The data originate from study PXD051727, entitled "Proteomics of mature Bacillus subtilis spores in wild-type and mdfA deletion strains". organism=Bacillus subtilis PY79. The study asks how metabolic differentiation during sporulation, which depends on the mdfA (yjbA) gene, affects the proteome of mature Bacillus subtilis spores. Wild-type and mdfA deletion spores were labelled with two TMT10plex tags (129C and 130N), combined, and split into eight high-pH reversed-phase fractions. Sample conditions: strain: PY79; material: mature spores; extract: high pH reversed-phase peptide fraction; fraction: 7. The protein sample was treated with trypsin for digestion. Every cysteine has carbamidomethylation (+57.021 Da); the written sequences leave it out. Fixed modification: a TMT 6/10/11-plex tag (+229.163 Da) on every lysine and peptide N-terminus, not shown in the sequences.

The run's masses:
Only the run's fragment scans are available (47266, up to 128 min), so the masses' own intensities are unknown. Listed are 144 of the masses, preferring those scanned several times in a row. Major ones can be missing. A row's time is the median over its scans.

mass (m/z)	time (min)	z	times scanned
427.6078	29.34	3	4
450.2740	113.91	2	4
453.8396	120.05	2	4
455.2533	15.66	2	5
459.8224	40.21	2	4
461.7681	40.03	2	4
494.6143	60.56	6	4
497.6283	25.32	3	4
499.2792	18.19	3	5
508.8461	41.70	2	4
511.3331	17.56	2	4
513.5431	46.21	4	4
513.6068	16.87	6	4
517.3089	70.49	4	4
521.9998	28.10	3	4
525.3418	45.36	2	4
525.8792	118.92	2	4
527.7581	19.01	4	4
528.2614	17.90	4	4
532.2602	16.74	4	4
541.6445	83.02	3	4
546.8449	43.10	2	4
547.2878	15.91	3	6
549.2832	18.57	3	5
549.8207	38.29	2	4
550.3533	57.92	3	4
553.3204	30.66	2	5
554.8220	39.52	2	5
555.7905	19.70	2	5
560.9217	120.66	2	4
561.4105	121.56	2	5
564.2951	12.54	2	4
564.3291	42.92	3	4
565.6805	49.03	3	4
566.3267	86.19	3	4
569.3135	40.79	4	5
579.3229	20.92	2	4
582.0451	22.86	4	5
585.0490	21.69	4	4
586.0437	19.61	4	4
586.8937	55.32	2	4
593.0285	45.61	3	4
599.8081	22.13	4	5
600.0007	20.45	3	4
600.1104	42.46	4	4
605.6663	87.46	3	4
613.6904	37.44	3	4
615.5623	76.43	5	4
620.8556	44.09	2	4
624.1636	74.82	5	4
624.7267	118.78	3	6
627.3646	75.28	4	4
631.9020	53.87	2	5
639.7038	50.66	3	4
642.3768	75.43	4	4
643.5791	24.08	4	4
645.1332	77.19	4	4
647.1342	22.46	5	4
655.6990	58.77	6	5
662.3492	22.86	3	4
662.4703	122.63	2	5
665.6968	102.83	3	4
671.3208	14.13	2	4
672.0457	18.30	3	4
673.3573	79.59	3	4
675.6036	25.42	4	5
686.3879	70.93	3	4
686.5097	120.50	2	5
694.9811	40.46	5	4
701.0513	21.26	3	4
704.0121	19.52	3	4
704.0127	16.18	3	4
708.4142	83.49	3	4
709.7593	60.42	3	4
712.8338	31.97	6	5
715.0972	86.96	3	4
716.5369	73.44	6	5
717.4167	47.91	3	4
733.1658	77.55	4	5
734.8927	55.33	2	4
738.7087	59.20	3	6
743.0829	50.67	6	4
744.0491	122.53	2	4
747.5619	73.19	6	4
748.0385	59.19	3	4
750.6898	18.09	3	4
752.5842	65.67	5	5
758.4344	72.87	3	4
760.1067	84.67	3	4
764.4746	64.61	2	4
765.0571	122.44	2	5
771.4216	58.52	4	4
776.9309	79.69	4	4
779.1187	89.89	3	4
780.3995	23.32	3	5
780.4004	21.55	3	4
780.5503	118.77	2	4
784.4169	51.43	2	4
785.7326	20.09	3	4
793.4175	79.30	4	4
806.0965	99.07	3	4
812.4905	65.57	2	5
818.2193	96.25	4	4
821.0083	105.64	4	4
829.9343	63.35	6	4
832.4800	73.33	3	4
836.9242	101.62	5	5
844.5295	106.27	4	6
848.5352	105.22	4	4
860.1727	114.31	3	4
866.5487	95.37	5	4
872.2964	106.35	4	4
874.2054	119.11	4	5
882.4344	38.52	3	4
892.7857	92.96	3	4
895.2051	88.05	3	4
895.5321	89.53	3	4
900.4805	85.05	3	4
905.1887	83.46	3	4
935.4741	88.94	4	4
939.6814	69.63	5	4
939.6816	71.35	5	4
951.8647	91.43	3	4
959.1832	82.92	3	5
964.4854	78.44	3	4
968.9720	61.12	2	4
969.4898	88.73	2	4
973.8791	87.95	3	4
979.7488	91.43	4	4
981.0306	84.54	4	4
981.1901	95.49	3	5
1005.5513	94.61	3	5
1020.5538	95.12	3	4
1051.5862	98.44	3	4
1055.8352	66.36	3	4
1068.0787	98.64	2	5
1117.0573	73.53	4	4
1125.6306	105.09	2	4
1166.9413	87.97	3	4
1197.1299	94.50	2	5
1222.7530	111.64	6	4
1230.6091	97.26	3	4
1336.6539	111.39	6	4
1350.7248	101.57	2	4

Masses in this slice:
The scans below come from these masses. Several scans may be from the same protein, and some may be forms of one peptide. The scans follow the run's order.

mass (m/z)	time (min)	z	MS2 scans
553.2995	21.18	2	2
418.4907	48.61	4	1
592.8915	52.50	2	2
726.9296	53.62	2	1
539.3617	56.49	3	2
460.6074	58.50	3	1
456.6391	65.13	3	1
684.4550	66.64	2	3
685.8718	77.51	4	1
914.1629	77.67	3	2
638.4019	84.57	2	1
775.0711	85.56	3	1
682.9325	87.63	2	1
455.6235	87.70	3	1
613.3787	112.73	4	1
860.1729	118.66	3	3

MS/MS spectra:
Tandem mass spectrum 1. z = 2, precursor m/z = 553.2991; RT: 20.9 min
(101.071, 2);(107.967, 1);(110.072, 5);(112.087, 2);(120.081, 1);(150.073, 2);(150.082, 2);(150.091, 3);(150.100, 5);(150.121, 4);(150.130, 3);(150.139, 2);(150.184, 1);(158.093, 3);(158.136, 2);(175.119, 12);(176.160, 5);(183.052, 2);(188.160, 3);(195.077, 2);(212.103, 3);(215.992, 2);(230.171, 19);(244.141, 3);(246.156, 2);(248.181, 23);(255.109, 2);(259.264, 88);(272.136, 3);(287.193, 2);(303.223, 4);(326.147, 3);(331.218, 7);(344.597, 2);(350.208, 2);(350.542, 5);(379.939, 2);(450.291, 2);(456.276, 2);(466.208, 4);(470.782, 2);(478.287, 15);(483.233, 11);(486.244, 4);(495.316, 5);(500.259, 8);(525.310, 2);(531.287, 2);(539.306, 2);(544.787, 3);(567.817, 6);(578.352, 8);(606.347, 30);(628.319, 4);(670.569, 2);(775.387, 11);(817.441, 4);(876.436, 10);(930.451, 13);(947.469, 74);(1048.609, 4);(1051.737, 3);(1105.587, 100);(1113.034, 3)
Call: TFQPNNR
Reliability: secure, 99%
What each peak is: 175.119 [y1 +R], 500.259 [y4 +PNN], 628.319 [y5 +Q], 775.387 [y6 +F], 331.218 [b1 +T], 478.287 [b2 +F], 606.347 [b3 +Q], 817.441 [b5 +PN], 158.093 [y1-NH3], 272.136 [y2-NH3], 483.233 [y4-NH3], 303.223 [a1], 450.291 [a2], 578.352 [a3], 544.787 [precursor-NH3++], 326.147 [PNN internal], 101.071 [immonium Q], 112.087 [immonium R-NH3], 120.081 [immonium F], 230.171 [intact tag]

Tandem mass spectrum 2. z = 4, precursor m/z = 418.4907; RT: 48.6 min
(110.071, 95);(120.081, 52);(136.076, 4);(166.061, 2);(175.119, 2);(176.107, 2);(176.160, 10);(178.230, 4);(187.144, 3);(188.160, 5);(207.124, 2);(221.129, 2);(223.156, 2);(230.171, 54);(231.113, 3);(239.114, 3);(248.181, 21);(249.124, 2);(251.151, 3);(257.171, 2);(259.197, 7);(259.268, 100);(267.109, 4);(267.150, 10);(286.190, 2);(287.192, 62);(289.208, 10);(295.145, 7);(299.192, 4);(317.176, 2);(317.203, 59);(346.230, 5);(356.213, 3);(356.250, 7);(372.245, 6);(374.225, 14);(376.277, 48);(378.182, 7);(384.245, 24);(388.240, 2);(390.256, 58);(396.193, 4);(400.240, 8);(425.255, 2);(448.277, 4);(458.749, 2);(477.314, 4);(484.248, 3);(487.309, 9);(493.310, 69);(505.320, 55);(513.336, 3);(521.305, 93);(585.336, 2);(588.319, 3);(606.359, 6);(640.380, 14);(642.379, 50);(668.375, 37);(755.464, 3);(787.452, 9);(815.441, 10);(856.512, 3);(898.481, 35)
Call: GPHFFTLHEK
Reliability: secure, 99%
What each peak is: 376.277 [y1 +K], 505.320 [y2 +E], 642.379 [y3 +H], 755.464 [y4 +L], 856.512 [y5 +T], 287.192 [b1 +G], 384.245 [b2 +P], 521.305 [b3 +H], 668.375 [b4 +F], 815.441 [b5 +F], 458.749 [b6++ +T], 487.309 [y2-H2O], 898.481 [b6-H2O], 259.197 [a1], 356.250 [a2], 493.310 [a3], 640.380 [a4], 787.452 [a5], 221.129 [FT-CO internal], 223.156 [LH-CO internal], 231.113 [FT-H2O internal], 239.114 [HE-CO internal], 249.124 [FT internal], 251.151 [LH internal], 267.109 [HE internal], 267.150 [FF-CO internal], 295.145 [FF internal], 378.182 [FFT-H2O internal], 396.193 [FFT internal], 110.071 [immonium H], 120.081 [immonium F], 230.171 [intact tag]

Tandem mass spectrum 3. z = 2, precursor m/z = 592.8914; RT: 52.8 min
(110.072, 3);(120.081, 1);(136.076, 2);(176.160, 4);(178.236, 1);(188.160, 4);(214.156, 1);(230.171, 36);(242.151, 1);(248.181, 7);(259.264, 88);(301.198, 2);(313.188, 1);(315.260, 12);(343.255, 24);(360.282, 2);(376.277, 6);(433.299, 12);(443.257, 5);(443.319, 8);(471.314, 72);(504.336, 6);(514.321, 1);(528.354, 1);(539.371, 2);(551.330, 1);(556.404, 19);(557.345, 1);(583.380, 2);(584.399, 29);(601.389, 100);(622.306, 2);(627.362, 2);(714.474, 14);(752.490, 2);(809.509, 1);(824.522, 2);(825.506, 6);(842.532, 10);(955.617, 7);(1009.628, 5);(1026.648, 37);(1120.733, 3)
Call: LQIPAGK
Reliability: secure, 99%
What each peak is: 376.277 [y1 +K], 433.299 [y2 +G], 504.336 [y3 +A], 601.389 [y4 +P], 301.198 [y4++], 714.474 [y5 +I], 842.532 [y6 +Q], 343.255 [b1 +L], 471.314 [b2 +Q], 584.399 [b3 +I], 752.490 [b5 +PA], 809.509 [b6 +G], 583.380 [y4-H2O], 825.506 [y6-NH3], 315.260 [a1], 443.319 [a2], 556.404 [a3], 214.156 [QI-CO internal], 242.151 [QI internal], 230.171 [intact tag]

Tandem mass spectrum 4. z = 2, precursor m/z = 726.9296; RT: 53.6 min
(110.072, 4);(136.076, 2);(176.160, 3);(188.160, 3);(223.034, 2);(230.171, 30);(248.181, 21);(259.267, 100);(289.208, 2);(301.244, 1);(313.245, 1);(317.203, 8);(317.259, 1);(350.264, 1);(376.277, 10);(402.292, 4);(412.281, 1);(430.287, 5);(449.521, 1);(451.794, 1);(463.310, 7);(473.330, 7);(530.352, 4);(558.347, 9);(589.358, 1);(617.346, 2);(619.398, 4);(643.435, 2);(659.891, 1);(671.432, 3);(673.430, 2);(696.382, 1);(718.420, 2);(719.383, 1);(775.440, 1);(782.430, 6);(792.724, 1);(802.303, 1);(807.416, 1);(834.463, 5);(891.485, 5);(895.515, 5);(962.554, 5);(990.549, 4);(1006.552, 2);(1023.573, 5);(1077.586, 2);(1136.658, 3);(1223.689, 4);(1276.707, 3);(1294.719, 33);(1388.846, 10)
Call: SIQVFEGSK
Reliability: uncertain, 60%
What each peak is: 376.277 [y1 +K], 463.310 [y2 +S], 895.515 [y6], 1023.573 [y7 +Q], 1136.658 [y8 +I], 317.203 [b1 +S], 430.287 [b2 +I], 558.347 [b3 +Q], 990.549 [b7], 1077.586 [b8 +S], 1006.552 [y7-NH3], 412.281 [b2-H2O], 289.208 [a1], 402.292 [a2], 530.352 [a3], 962.554 [a7], 718.420 [precursor-NH3++], 230.171 [intact tag]

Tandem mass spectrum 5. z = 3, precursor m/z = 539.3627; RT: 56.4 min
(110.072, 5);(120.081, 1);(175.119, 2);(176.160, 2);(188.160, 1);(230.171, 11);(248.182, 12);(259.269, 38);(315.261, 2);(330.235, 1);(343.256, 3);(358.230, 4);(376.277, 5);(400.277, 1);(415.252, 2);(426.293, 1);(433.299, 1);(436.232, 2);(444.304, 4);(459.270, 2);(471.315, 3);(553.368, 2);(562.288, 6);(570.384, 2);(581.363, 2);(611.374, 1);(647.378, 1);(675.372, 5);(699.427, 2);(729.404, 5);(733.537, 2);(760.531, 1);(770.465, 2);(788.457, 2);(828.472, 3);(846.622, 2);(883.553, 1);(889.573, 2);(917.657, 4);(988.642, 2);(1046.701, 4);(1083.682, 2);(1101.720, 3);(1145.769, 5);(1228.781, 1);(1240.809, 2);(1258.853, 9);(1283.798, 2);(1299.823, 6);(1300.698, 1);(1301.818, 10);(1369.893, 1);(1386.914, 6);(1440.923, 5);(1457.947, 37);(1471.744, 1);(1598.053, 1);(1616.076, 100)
Call: QLVEALKK
Reliability: probable, 90%
What each peak is: 376.277 [y1 +K], 733.537 [y2 +K], 846.622 [y3 +L], 917.657 [y4 +A], 1046.701 [y5 +E], 1145.769 [y6 +V], 1258.853 [y7 +L], 358.230 [b1 +Q], 471.315 [b2 +L], 570.384 [b3 +V], 699.427 [b4 +E], 770.465 [b5 +A], 883.553 [b6 +L], 1240.809 [b7 +K], 330.235 [a1], 1616.076 [precursor], 230.171 [intact tag]

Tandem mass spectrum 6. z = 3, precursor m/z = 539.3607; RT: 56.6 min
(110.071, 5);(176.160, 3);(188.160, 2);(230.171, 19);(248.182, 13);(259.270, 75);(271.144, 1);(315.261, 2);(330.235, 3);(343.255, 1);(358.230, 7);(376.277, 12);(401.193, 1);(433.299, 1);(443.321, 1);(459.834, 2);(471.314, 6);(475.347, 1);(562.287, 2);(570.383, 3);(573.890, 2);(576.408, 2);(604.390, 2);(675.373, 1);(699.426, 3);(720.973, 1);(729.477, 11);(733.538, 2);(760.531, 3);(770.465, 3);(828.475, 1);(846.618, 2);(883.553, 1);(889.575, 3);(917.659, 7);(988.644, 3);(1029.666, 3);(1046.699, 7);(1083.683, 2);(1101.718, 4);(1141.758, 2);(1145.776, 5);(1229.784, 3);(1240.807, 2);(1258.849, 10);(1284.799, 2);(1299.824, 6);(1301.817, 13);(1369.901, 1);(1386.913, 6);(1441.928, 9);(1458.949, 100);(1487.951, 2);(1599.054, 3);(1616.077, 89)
The same precursor as scan 5 and at about the same time. The peaks in common include that scan's b7, y1, y2, y3, y4, y5, y6 and y7.
Call: QLVEALKK
Reliability: secure, 99%
What each peak is: 376.277 [y1 +K], 733.538 [y2 +K], 846.618 [y3 +L], 917.659 [y4 +A], 1046.699 [y5 +E], 1145.776 [y6 +V], 1258.849 [y7 +L], 358.230 [b1 +Q], 471.314 [b2 +L], 570.383 [b3 +V], 699.426 [b4 +E], 770.465 [b5 +A], 883.553 [b6 +L], 1240.807 [b7 +K], 1029.666 [y5-NH3], 330.235 [a1], 443.321 [a2], 1616.077 [precursor], 230.171 [intact tag]

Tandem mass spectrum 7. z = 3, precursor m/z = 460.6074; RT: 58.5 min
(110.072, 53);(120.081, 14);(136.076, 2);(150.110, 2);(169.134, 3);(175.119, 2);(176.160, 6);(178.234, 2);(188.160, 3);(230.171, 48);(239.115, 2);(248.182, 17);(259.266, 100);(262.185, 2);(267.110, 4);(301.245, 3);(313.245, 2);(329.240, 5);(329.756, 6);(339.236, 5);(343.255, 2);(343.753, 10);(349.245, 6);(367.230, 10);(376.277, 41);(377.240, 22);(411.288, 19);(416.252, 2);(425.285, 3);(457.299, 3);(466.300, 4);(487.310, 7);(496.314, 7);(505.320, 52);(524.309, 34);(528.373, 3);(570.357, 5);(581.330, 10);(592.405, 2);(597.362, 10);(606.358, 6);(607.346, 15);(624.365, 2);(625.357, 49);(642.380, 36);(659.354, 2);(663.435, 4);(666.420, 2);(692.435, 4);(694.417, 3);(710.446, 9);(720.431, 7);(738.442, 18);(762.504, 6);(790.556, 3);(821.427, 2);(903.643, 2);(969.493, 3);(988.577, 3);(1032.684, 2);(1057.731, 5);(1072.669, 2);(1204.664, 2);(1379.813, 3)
Relative to scan 2, this peptide measures about 291.13 Da lighter. Shared peaks include scan 2's y1, y2 and y3. Shifted by that mass: scan 2's b4 to 377.240 (b1 here), b5 to 524.309 (b2 here).
Call: FFTLHEK
Reliability: secure, 99%
What each peak is: 376.277 [y1 +K], 505.320 [y2 +E], 642.380 [y3 +H], 377.240 [b1 +F], 524.309 [b2 +F], 625.357 [b3 +T], 738.442 [b4 +L], 487.310 [y2-H2O], 624.365 [y3-H2O], 607.346 [b3-H2O], 720.431 [b4-H2O], 349.245 [a1], 496.314 [a2], 597.362 [a3], 710.446 [a4], 1379.813 [precursor], 239.115 [HE-CO internal], 267.110 [HE internal], 110.072 [immonium H], 120.081 [immonium F], 230.171 [intact tag]

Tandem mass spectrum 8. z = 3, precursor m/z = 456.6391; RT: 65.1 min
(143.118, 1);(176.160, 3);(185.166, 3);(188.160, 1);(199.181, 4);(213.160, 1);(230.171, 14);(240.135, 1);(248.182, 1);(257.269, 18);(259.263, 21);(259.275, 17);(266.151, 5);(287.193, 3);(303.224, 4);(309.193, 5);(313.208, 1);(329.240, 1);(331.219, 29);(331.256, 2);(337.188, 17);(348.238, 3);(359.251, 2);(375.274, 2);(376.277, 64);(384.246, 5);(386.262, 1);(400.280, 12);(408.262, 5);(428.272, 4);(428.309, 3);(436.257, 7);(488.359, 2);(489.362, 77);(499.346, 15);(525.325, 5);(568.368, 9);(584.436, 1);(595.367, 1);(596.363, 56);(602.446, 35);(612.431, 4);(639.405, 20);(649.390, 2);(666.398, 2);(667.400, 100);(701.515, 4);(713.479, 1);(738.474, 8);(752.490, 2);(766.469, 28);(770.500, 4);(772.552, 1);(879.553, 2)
Call: TPPAAVLLK
Reliability: secure, 99%
What each peak is: 376.277 [y1 +K], 489.362 [y2 +L], 602.446 [y3 +L], 701.515 [y4 +V], 772.552 [y5 +A], 331.219 [b1 +T], 428.272 [b2 +P], 525.325 [b3 +P], 596.363 [b4 +A], 667.400 [b5 +A], 766.469 [b6 +V], 879.553 [b7 +L], 359.251 [y1-NH3], 584.436 [y3-H2O], 649.390 [b5-H2O], 303.224 [a1], 400.280 [a2], 568.368 [a4], 639.405 [a5], 738.474 [a6], 185.166 [VL-CO internal], 213.160 [VL internal], 240.135 [PAA internal], 266.151 [PPA internal], 337.188 [PPAA internal], 436.257 [PPAAV internal], 230.171 [intact tag]

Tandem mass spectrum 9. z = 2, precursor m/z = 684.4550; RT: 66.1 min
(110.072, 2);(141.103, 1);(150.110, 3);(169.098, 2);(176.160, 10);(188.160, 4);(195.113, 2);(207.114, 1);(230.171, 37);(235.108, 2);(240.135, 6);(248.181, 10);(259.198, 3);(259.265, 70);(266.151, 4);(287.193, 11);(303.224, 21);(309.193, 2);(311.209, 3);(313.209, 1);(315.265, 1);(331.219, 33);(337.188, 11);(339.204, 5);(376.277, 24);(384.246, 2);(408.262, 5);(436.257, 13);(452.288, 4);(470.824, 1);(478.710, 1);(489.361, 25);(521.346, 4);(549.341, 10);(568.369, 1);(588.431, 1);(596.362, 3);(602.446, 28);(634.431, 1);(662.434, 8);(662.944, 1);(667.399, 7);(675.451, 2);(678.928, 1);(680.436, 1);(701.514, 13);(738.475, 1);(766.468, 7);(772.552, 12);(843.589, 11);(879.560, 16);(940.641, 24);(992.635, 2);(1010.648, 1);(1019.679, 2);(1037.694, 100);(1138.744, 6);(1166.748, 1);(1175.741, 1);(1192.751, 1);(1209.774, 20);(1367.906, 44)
The same neutral mass as scan 8, in a different charge state. The peaks in common include that scan's b5, b6, b7, y1, y2, y3, y4 and y5.
Call: TPPAAVLLK
Reliability: secure, 99%
What each peak is: 376.277 [y1 +K], 489.361 [y2 +L], 602.446 [y3 +L], 701.514 [y4 +V], 772.552 [y5 +A], 843.589 [y6 +A], 940.641 [y7 +P], 470.824 [y7++], 1037.694 [y8 +P], 331.219 [b1 +T], 596.362 [b4 +PPA], 667.399 [b5 +A], 766.468 [b6 +V], 879.560 [b7 +L], 992.635 [b8 +L], 303.224 [a1], 568.369 [a4], 738.475 [a6], 675.451 [precursor-H2O++], 1367.906 [precursor], 141.103 [PA-CO internal], 169.098 [PA internal], 195.113 [PP internal], 240.135 [PAA internal], 266.151 [PPA internal], 337.188 [PPAA internal], 339.204 [PAAV internal], 436.257 [PPAAV internal], 452.288 [PAAVL internal], 549.341 [PPAAVL internal], 230.171 [intact tag]

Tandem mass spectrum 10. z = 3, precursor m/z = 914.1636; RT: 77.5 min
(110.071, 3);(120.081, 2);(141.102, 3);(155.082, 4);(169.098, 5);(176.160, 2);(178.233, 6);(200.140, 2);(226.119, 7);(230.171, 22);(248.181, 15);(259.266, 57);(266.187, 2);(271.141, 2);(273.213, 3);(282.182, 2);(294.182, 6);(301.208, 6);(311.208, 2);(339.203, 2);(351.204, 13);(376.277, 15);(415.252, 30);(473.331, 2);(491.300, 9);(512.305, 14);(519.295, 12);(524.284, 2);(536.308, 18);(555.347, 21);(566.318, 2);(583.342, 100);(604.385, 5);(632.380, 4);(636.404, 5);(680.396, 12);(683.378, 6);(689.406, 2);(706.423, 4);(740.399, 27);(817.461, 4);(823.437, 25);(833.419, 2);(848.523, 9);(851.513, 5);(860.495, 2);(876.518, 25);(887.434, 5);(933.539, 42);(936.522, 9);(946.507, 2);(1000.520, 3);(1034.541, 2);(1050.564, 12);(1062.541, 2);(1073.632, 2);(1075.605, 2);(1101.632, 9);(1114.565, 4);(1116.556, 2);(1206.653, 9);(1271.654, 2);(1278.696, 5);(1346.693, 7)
Call: ANPAPPVGPALGQAGVNIM[Oxidation]GFCK
Reliability: secure, 99%
What each peak is: 376.277 [y1 +K], 536.308 [y2 +C], 683.378 [y3 +F], 740.399 [y4 +G], 887.434 [y5 +M[Oxidation]], 1000.520 [y6 +I], 1114.565 [y7 +N], 301.208 [b1 +A], 415.252 [b2 +N], 512.305 [b3 +P], 583.342 [b4 +A], 680.396 [b5 +P], 876.518 [b7 +PV], 933.539 [b8 +G], 1101.632 [b10 +PA], 823.437 [y5-CH4SO], 936.522 [y6-CH4SO], 1050.564 [y7-CH4SO], 1206.653 [y9-CH4SO], 566.318 [b4-NH3], 273.213 [a1], 555.347 [a4], 848.523 [a7], 1073.632 [a10], 141.102 [PA-CO internal], 155.082 [GP internal], 169.098 [PA internal], 226.119 [GPA internal], 271.141 [GVN internal], 282.182 [PAL internal], 294.182 [PPV internal], 339.203 [GPAL internal], 351.204 [PPVG internal], 519.295 [PAPPVG internal], 120.081 [immonium F], 230.171 [intact tag]

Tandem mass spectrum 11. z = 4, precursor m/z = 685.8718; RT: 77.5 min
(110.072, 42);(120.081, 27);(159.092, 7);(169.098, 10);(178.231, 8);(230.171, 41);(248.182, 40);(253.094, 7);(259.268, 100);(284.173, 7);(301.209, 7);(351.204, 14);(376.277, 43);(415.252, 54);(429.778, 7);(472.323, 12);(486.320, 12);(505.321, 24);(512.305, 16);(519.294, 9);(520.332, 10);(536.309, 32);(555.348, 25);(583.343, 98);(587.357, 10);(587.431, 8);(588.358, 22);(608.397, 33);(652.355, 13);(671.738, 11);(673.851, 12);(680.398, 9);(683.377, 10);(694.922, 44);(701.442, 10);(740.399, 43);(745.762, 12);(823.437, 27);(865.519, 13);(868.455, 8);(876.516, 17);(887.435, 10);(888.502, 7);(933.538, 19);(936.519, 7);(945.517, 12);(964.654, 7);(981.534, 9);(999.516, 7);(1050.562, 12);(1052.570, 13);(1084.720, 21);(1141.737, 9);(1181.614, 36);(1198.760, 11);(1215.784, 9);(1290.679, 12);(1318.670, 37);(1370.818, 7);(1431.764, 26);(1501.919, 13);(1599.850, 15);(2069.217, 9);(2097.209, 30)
The same neutral mass as scan 10, at another charge and at about the same time. Shared peaks include that scan's b5, b7, b8, y1, y2, y3, y4 and y5.
Call: ANPAPPVGPALGQAGVNIM[Oxidation]GFCK
Reliability: secure, 99%
What each peak is: 376.277 [y1 +K], 536.309 [y2 +C], 683.377 [y3 +F], 740.399 [y4 +G], 887.435 [y5 +M[Oxidation]], 301.209 [b1 +A], 415.252 [b2 +N], 512.305 [b3 +P], 583.343 [b4 +A], 680.398 [b5 +P], 876.516 [b7 +PV], 933.538 [b8 +G], 823.437 [y5-CH4SO], 936.519 [y6-CH4SO], 1050.562 [y7-CH4SO], 555.348 [a4], 351.204 [PPVG internal], 519.294 [PAPPVG internal], 120.081 [immonium F], 230.171 [intact tag]

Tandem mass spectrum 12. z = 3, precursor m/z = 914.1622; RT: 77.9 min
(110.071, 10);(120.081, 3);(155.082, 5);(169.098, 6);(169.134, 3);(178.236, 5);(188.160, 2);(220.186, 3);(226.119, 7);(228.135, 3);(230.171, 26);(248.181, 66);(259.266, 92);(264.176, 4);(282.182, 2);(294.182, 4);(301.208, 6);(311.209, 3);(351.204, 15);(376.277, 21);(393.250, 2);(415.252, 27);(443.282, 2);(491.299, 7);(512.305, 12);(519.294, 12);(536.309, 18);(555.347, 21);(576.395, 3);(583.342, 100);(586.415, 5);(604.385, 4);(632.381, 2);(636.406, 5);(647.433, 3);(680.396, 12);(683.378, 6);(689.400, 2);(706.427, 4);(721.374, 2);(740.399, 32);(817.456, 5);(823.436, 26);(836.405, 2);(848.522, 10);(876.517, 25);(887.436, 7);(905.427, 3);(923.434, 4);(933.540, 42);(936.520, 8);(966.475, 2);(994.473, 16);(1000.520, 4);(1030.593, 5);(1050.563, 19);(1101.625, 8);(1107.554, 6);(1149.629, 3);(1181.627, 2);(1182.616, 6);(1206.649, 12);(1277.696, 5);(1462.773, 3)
Same precursor as scan 10 and at about the same time. The peaks in common include that scan's b8, b10, y1, y2, y3, y4, y5 and y6.
Call: ANPAPPVGPALGQAGVNIM[Oxidation]GFCK
Reliability: secure, 99%
What each peak is: 376.277 [y1 +K], 536.309 [y2 +C], 683.378 [y3 +F], 740.399 [y4 +G], 887.436 [y5 +M[Oxidation]], 1000.520 [y6 +I], 301.208 [b1 +A], 415.252 [b2 +N], 512.305 [b3 +P], 583.342 [b4 +A], 680.396 [b5 +P], 876.517 [b7 +PV], 933.540 [b8 +G], 1030.593 [b9 +P], 1101.625 [b10 +A], 823.436 [y5-CH4SO], 936.520 [y6-CH4SO], 1050.563 [y7-CH4SO], 1149.629 [y8-CH4SO], 1206.649 [y9-CH4SO], 1277.696 [y10-CH4SO], 1462.773 [y12-CH4SO], 555.347 [a4], 848.522 [a7], 155.082 [GP internal], 169.098 [PA internal], 226.119 [GPA internal], 228.135 [NI internal], 282.182 [PAL internal], 294.182 [PPV internal], 351.204 [PPVG internal], 519.294 [PAPPVG internal], 120.081 [immonium F], 230.171 [intact tag]

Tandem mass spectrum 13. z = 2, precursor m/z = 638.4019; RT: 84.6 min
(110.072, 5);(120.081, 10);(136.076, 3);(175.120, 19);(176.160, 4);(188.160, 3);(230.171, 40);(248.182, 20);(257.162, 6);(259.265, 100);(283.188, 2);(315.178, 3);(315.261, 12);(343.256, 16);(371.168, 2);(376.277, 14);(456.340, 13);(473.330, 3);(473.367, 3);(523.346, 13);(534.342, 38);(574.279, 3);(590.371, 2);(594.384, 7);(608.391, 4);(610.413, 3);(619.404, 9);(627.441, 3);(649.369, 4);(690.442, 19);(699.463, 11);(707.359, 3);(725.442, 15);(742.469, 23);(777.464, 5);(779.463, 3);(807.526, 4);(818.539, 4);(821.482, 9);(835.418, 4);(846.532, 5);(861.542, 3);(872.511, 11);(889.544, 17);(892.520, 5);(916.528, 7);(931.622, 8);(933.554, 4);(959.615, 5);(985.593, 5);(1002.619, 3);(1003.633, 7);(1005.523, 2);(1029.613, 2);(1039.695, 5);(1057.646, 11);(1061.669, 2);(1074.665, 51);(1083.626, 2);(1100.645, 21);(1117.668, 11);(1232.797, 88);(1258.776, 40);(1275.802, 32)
Call: ISFLQAIVR
Reliability: probable, 95%
What each peak is: 175.120 [y1 +R], 699.463 [y6], 846.532 [y7 +F], 933.554 [y8 +S], 343.256 [b1 +I], 690.442 [b4 +SFL], 889.544 [b6 +QA], 1002.619 [b7 +I], 257.162 [y2-NH3], 916.528 [y8-NH3], 872.511 [b6-NH3], 985.593 [b7-NH3], 315.261 [a1], 861.542 [a6], 1275.802 [precursor], 120.081 [immonium F], 230.171 [intact tag]

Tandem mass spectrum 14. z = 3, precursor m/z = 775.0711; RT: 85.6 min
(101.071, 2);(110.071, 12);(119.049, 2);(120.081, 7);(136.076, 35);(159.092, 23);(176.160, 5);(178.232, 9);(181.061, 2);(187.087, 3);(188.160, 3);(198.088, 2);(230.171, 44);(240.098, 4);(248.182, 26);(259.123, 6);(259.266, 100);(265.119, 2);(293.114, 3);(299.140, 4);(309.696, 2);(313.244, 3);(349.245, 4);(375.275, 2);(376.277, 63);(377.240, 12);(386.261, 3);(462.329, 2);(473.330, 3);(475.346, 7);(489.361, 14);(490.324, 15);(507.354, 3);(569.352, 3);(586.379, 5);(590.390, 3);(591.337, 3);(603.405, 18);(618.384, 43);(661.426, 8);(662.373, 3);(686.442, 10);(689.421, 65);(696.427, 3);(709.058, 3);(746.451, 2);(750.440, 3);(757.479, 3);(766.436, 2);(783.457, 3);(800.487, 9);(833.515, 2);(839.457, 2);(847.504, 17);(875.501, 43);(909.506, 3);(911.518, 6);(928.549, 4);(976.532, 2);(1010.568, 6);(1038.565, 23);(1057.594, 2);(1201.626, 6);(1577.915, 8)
Call: FLQAWYYEQNM[Oxidation]NIK at M+1
Reliability: probable, 95%
What each peak is: 376.277 [y1 +K], 489.361 [y2 +I], 603.405 [y3 +N], 750.440 [y4 +M[Oxidation]], 377.240 [b1 +F], 490.324 [b2 +L], 618.384 [b3 +Q], 689.421 [b4 +A], 875.501 [b5 +W], 1038.565 [b6 +Y], 1201.626 [b7 +Y], 586.379 [y3-NH3], 686.442 [y4-CH4SO], 800.487 [y5-CH4SO], 928.549 [y6-CH4SO], 1057.594 [y7-CH4SO], 349.245 [a1], 462.329 [a2], 590.390 [a3], 661.426 [a4], 847.504 [a5], 1010.568 [a6], 265.119 [YE-CO internal], 293.114 [YE internal], 101.071 [immonium Q], 120.081 [immonium F], 136.076 [immonium Y], 159.092 [immonium W], 230.171 [intact tag]

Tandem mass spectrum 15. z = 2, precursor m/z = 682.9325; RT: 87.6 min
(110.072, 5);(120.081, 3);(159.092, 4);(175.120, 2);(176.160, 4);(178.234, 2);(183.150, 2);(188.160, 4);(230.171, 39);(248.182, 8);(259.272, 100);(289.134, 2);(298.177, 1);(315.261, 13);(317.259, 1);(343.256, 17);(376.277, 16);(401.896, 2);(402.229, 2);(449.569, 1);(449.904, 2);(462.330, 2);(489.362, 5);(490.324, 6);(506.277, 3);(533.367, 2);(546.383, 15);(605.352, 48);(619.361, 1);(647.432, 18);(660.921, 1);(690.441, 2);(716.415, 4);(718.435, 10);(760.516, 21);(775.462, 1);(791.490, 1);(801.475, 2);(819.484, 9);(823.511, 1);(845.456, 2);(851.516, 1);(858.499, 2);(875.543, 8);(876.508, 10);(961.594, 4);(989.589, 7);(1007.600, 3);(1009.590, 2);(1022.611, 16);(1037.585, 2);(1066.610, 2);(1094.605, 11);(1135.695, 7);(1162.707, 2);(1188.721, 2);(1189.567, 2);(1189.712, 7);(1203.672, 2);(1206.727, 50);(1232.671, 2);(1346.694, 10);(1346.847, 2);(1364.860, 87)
Call: LFDITGLK
Reliability: secure, 99%
What each peak is: 376.277 [y1 +K], 489.362 [y2 +L], 546.383 [y3 +G], 647.432 [y4 +T], 760.516 [y5 +I], 875.543 [y6 +D], 1022.611 [y7 +F], 343.256 [b1 +L], 490.324 [b2 +F], 605.352 [b3 +D], 718.435 [b4 +I], 819.484 [b5 +T], 876.508 [b6 +G], 989.589 [b7 +L], 801.475 [b5-H2O], 858.499 [b6-H2O], 315.261 [a1], 462.330 [a2], 690.441 [a4], 791.490 [a5], 961.594 [a7], 1364.860 [precursor], 120.081 [immonium F], 230.171 [intact tag]

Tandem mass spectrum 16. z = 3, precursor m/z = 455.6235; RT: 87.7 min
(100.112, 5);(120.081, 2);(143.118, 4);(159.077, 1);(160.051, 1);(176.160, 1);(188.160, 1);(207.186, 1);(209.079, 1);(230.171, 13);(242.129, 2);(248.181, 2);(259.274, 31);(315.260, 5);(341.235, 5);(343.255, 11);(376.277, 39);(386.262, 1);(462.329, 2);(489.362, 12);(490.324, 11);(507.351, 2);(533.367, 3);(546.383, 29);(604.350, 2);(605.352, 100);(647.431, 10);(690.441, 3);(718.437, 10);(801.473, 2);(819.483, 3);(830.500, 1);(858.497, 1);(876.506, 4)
The same neutral mass as scan 15, in a different charge state and at about the same time. Recurring here: that scan's b3, b4, b5, b6, y1, y2, y3 and y4.
Call: LFDITGLK
Reliability: secure, 99%
What each peak is: 376.277 [y1 +K], 489.362 [y2 +L], 546.383 [y3 +G], 647.431 [y4 +T], 343.255 [b1 +L], 490.324 [b2 +F], 605.352 [b3 +D], 718.437 [b4 +I], 819.483 [b5 +T], 876.506 [b6 +G], 801.473 [b5-H2O], 858.497 [b6-H2O], 315.260 [a1], 462.329 [a2], 690.441 [a4], 159.077 [TG internal], 120.081 [immonium F], 230.171 [intact tag]

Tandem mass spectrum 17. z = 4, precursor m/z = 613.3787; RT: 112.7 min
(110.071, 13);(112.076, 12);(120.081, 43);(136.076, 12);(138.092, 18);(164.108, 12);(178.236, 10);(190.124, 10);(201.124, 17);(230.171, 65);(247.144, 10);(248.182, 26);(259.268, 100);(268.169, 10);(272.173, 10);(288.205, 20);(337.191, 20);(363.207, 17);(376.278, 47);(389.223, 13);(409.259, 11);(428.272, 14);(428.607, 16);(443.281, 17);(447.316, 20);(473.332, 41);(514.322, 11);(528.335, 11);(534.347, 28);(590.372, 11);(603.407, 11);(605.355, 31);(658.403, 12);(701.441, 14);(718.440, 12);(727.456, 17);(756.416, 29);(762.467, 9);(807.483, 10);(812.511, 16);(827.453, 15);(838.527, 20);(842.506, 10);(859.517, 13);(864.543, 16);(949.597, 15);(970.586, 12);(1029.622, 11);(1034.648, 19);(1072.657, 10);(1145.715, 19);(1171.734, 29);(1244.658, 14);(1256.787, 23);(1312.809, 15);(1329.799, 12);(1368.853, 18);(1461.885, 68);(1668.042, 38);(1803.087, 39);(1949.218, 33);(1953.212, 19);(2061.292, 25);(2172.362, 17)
Call: LFDITGLKDIIDISAK at M+1
Reliability: secure, 99%
What each peak is: 376.278 [y1 +K], 447.316 [y2 +A], 534.347 [y3 +S], 762.467 [y5 +DI], 605.355 [b3 +LFD], 718.440 [b4 +I], 1461.885 [b9], 1803.087 [b12 +IID], 120.081 [immonium F], 230.171 [intact tag]

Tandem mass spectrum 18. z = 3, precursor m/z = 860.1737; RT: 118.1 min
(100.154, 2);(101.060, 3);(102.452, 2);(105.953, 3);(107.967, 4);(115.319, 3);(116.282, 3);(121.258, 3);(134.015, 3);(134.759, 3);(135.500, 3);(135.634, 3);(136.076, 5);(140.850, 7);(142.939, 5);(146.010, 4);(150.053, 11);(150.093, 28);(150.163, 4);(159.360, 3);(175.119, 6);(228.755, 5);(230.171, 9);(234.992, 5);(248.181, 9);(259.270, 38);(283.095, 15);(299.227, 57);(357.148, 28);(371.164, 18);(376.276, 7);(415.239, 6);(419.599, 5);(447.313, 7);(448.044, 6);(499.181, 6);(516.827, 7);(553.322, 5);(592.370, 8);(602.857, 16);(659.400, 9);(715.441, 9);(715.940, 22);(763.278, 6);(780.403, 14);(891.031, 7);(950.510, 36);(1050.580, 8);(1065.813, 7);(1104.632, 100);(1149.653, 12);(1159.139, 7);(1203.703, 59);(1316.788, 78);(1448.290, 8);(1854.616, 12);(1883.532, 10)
Call: no confident match

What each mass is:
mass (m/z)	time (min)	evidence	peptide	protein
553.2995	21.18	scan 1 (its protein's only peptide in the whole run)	TFQPNNR	rpmH (rests on one peptide)
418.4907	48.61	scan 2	GPHFFTLHEK	mrgA
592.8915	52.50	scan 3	LQIPAGK	rplK
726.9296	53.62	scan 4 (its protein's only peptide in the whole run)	SIQVFEGSK (uncertain)	Tetratricopeptide repeat protein (A0AC62A3S0), if the peptide is right (rests on one peptide)
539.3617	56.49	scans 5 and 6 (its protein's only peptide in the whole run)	QLVEALKK	grpE (rests on one peptide)
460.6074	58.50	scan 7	FFTLHEK	mrgA (or a close relative)
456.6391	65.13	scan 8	TPPAAVLLK	rplK
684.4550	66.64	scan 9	TPPAAVLLK	rplK
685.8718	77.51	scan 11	ANPAPPVGPALGQAGVNIM[Oxidation]GFCK	rplK
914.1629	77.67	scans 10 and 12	ANPAPPVGPALGQAGVNIM[Oxidation]GFCK	rplK
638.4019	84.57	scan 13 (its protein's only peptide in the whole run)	ISFLQAIVR	YczC (A0AAP1E597) (rests on one peptide)
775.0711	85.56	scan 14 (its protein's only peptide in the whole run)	FLQAWYYEQNM[Oxidation]NIK at M+1	resE (rests on one peptide)
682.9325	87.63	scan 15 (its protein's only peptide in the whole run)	LFDITGLK	rsbV (rests on one peptide)
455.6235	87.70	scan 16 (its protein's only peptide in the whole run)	LFDITGLK	rsbV (rests on one peptide)
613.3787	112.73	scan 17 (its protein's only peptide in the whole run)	LFDITGLKDIIDISAK at M+1	rsbV (rests on one peptide)
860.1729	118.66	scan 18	no label	-

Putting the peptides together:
- Scans 2 and 7: 2 peptides of Metalloregulation DNA-binding stress protein (mrgA, P37960). These scans cover residues 40-49 of its 153 residues. 1 of the peptides could also come from a close relative.
- Scans 3, 8, 9, 10, 11 and 12: 3 peptides of Large ribosomal subunit protein uL11 (rplK, Q06796). These scans cover residues 11-40 and 72-80 of its 141 residues.
- Scans 15, 16 and 17: 2 peptides of Anti-sigma-B factor antagonist (rsbV, P17903). These scans cover residues 88-103 of its 109 residues.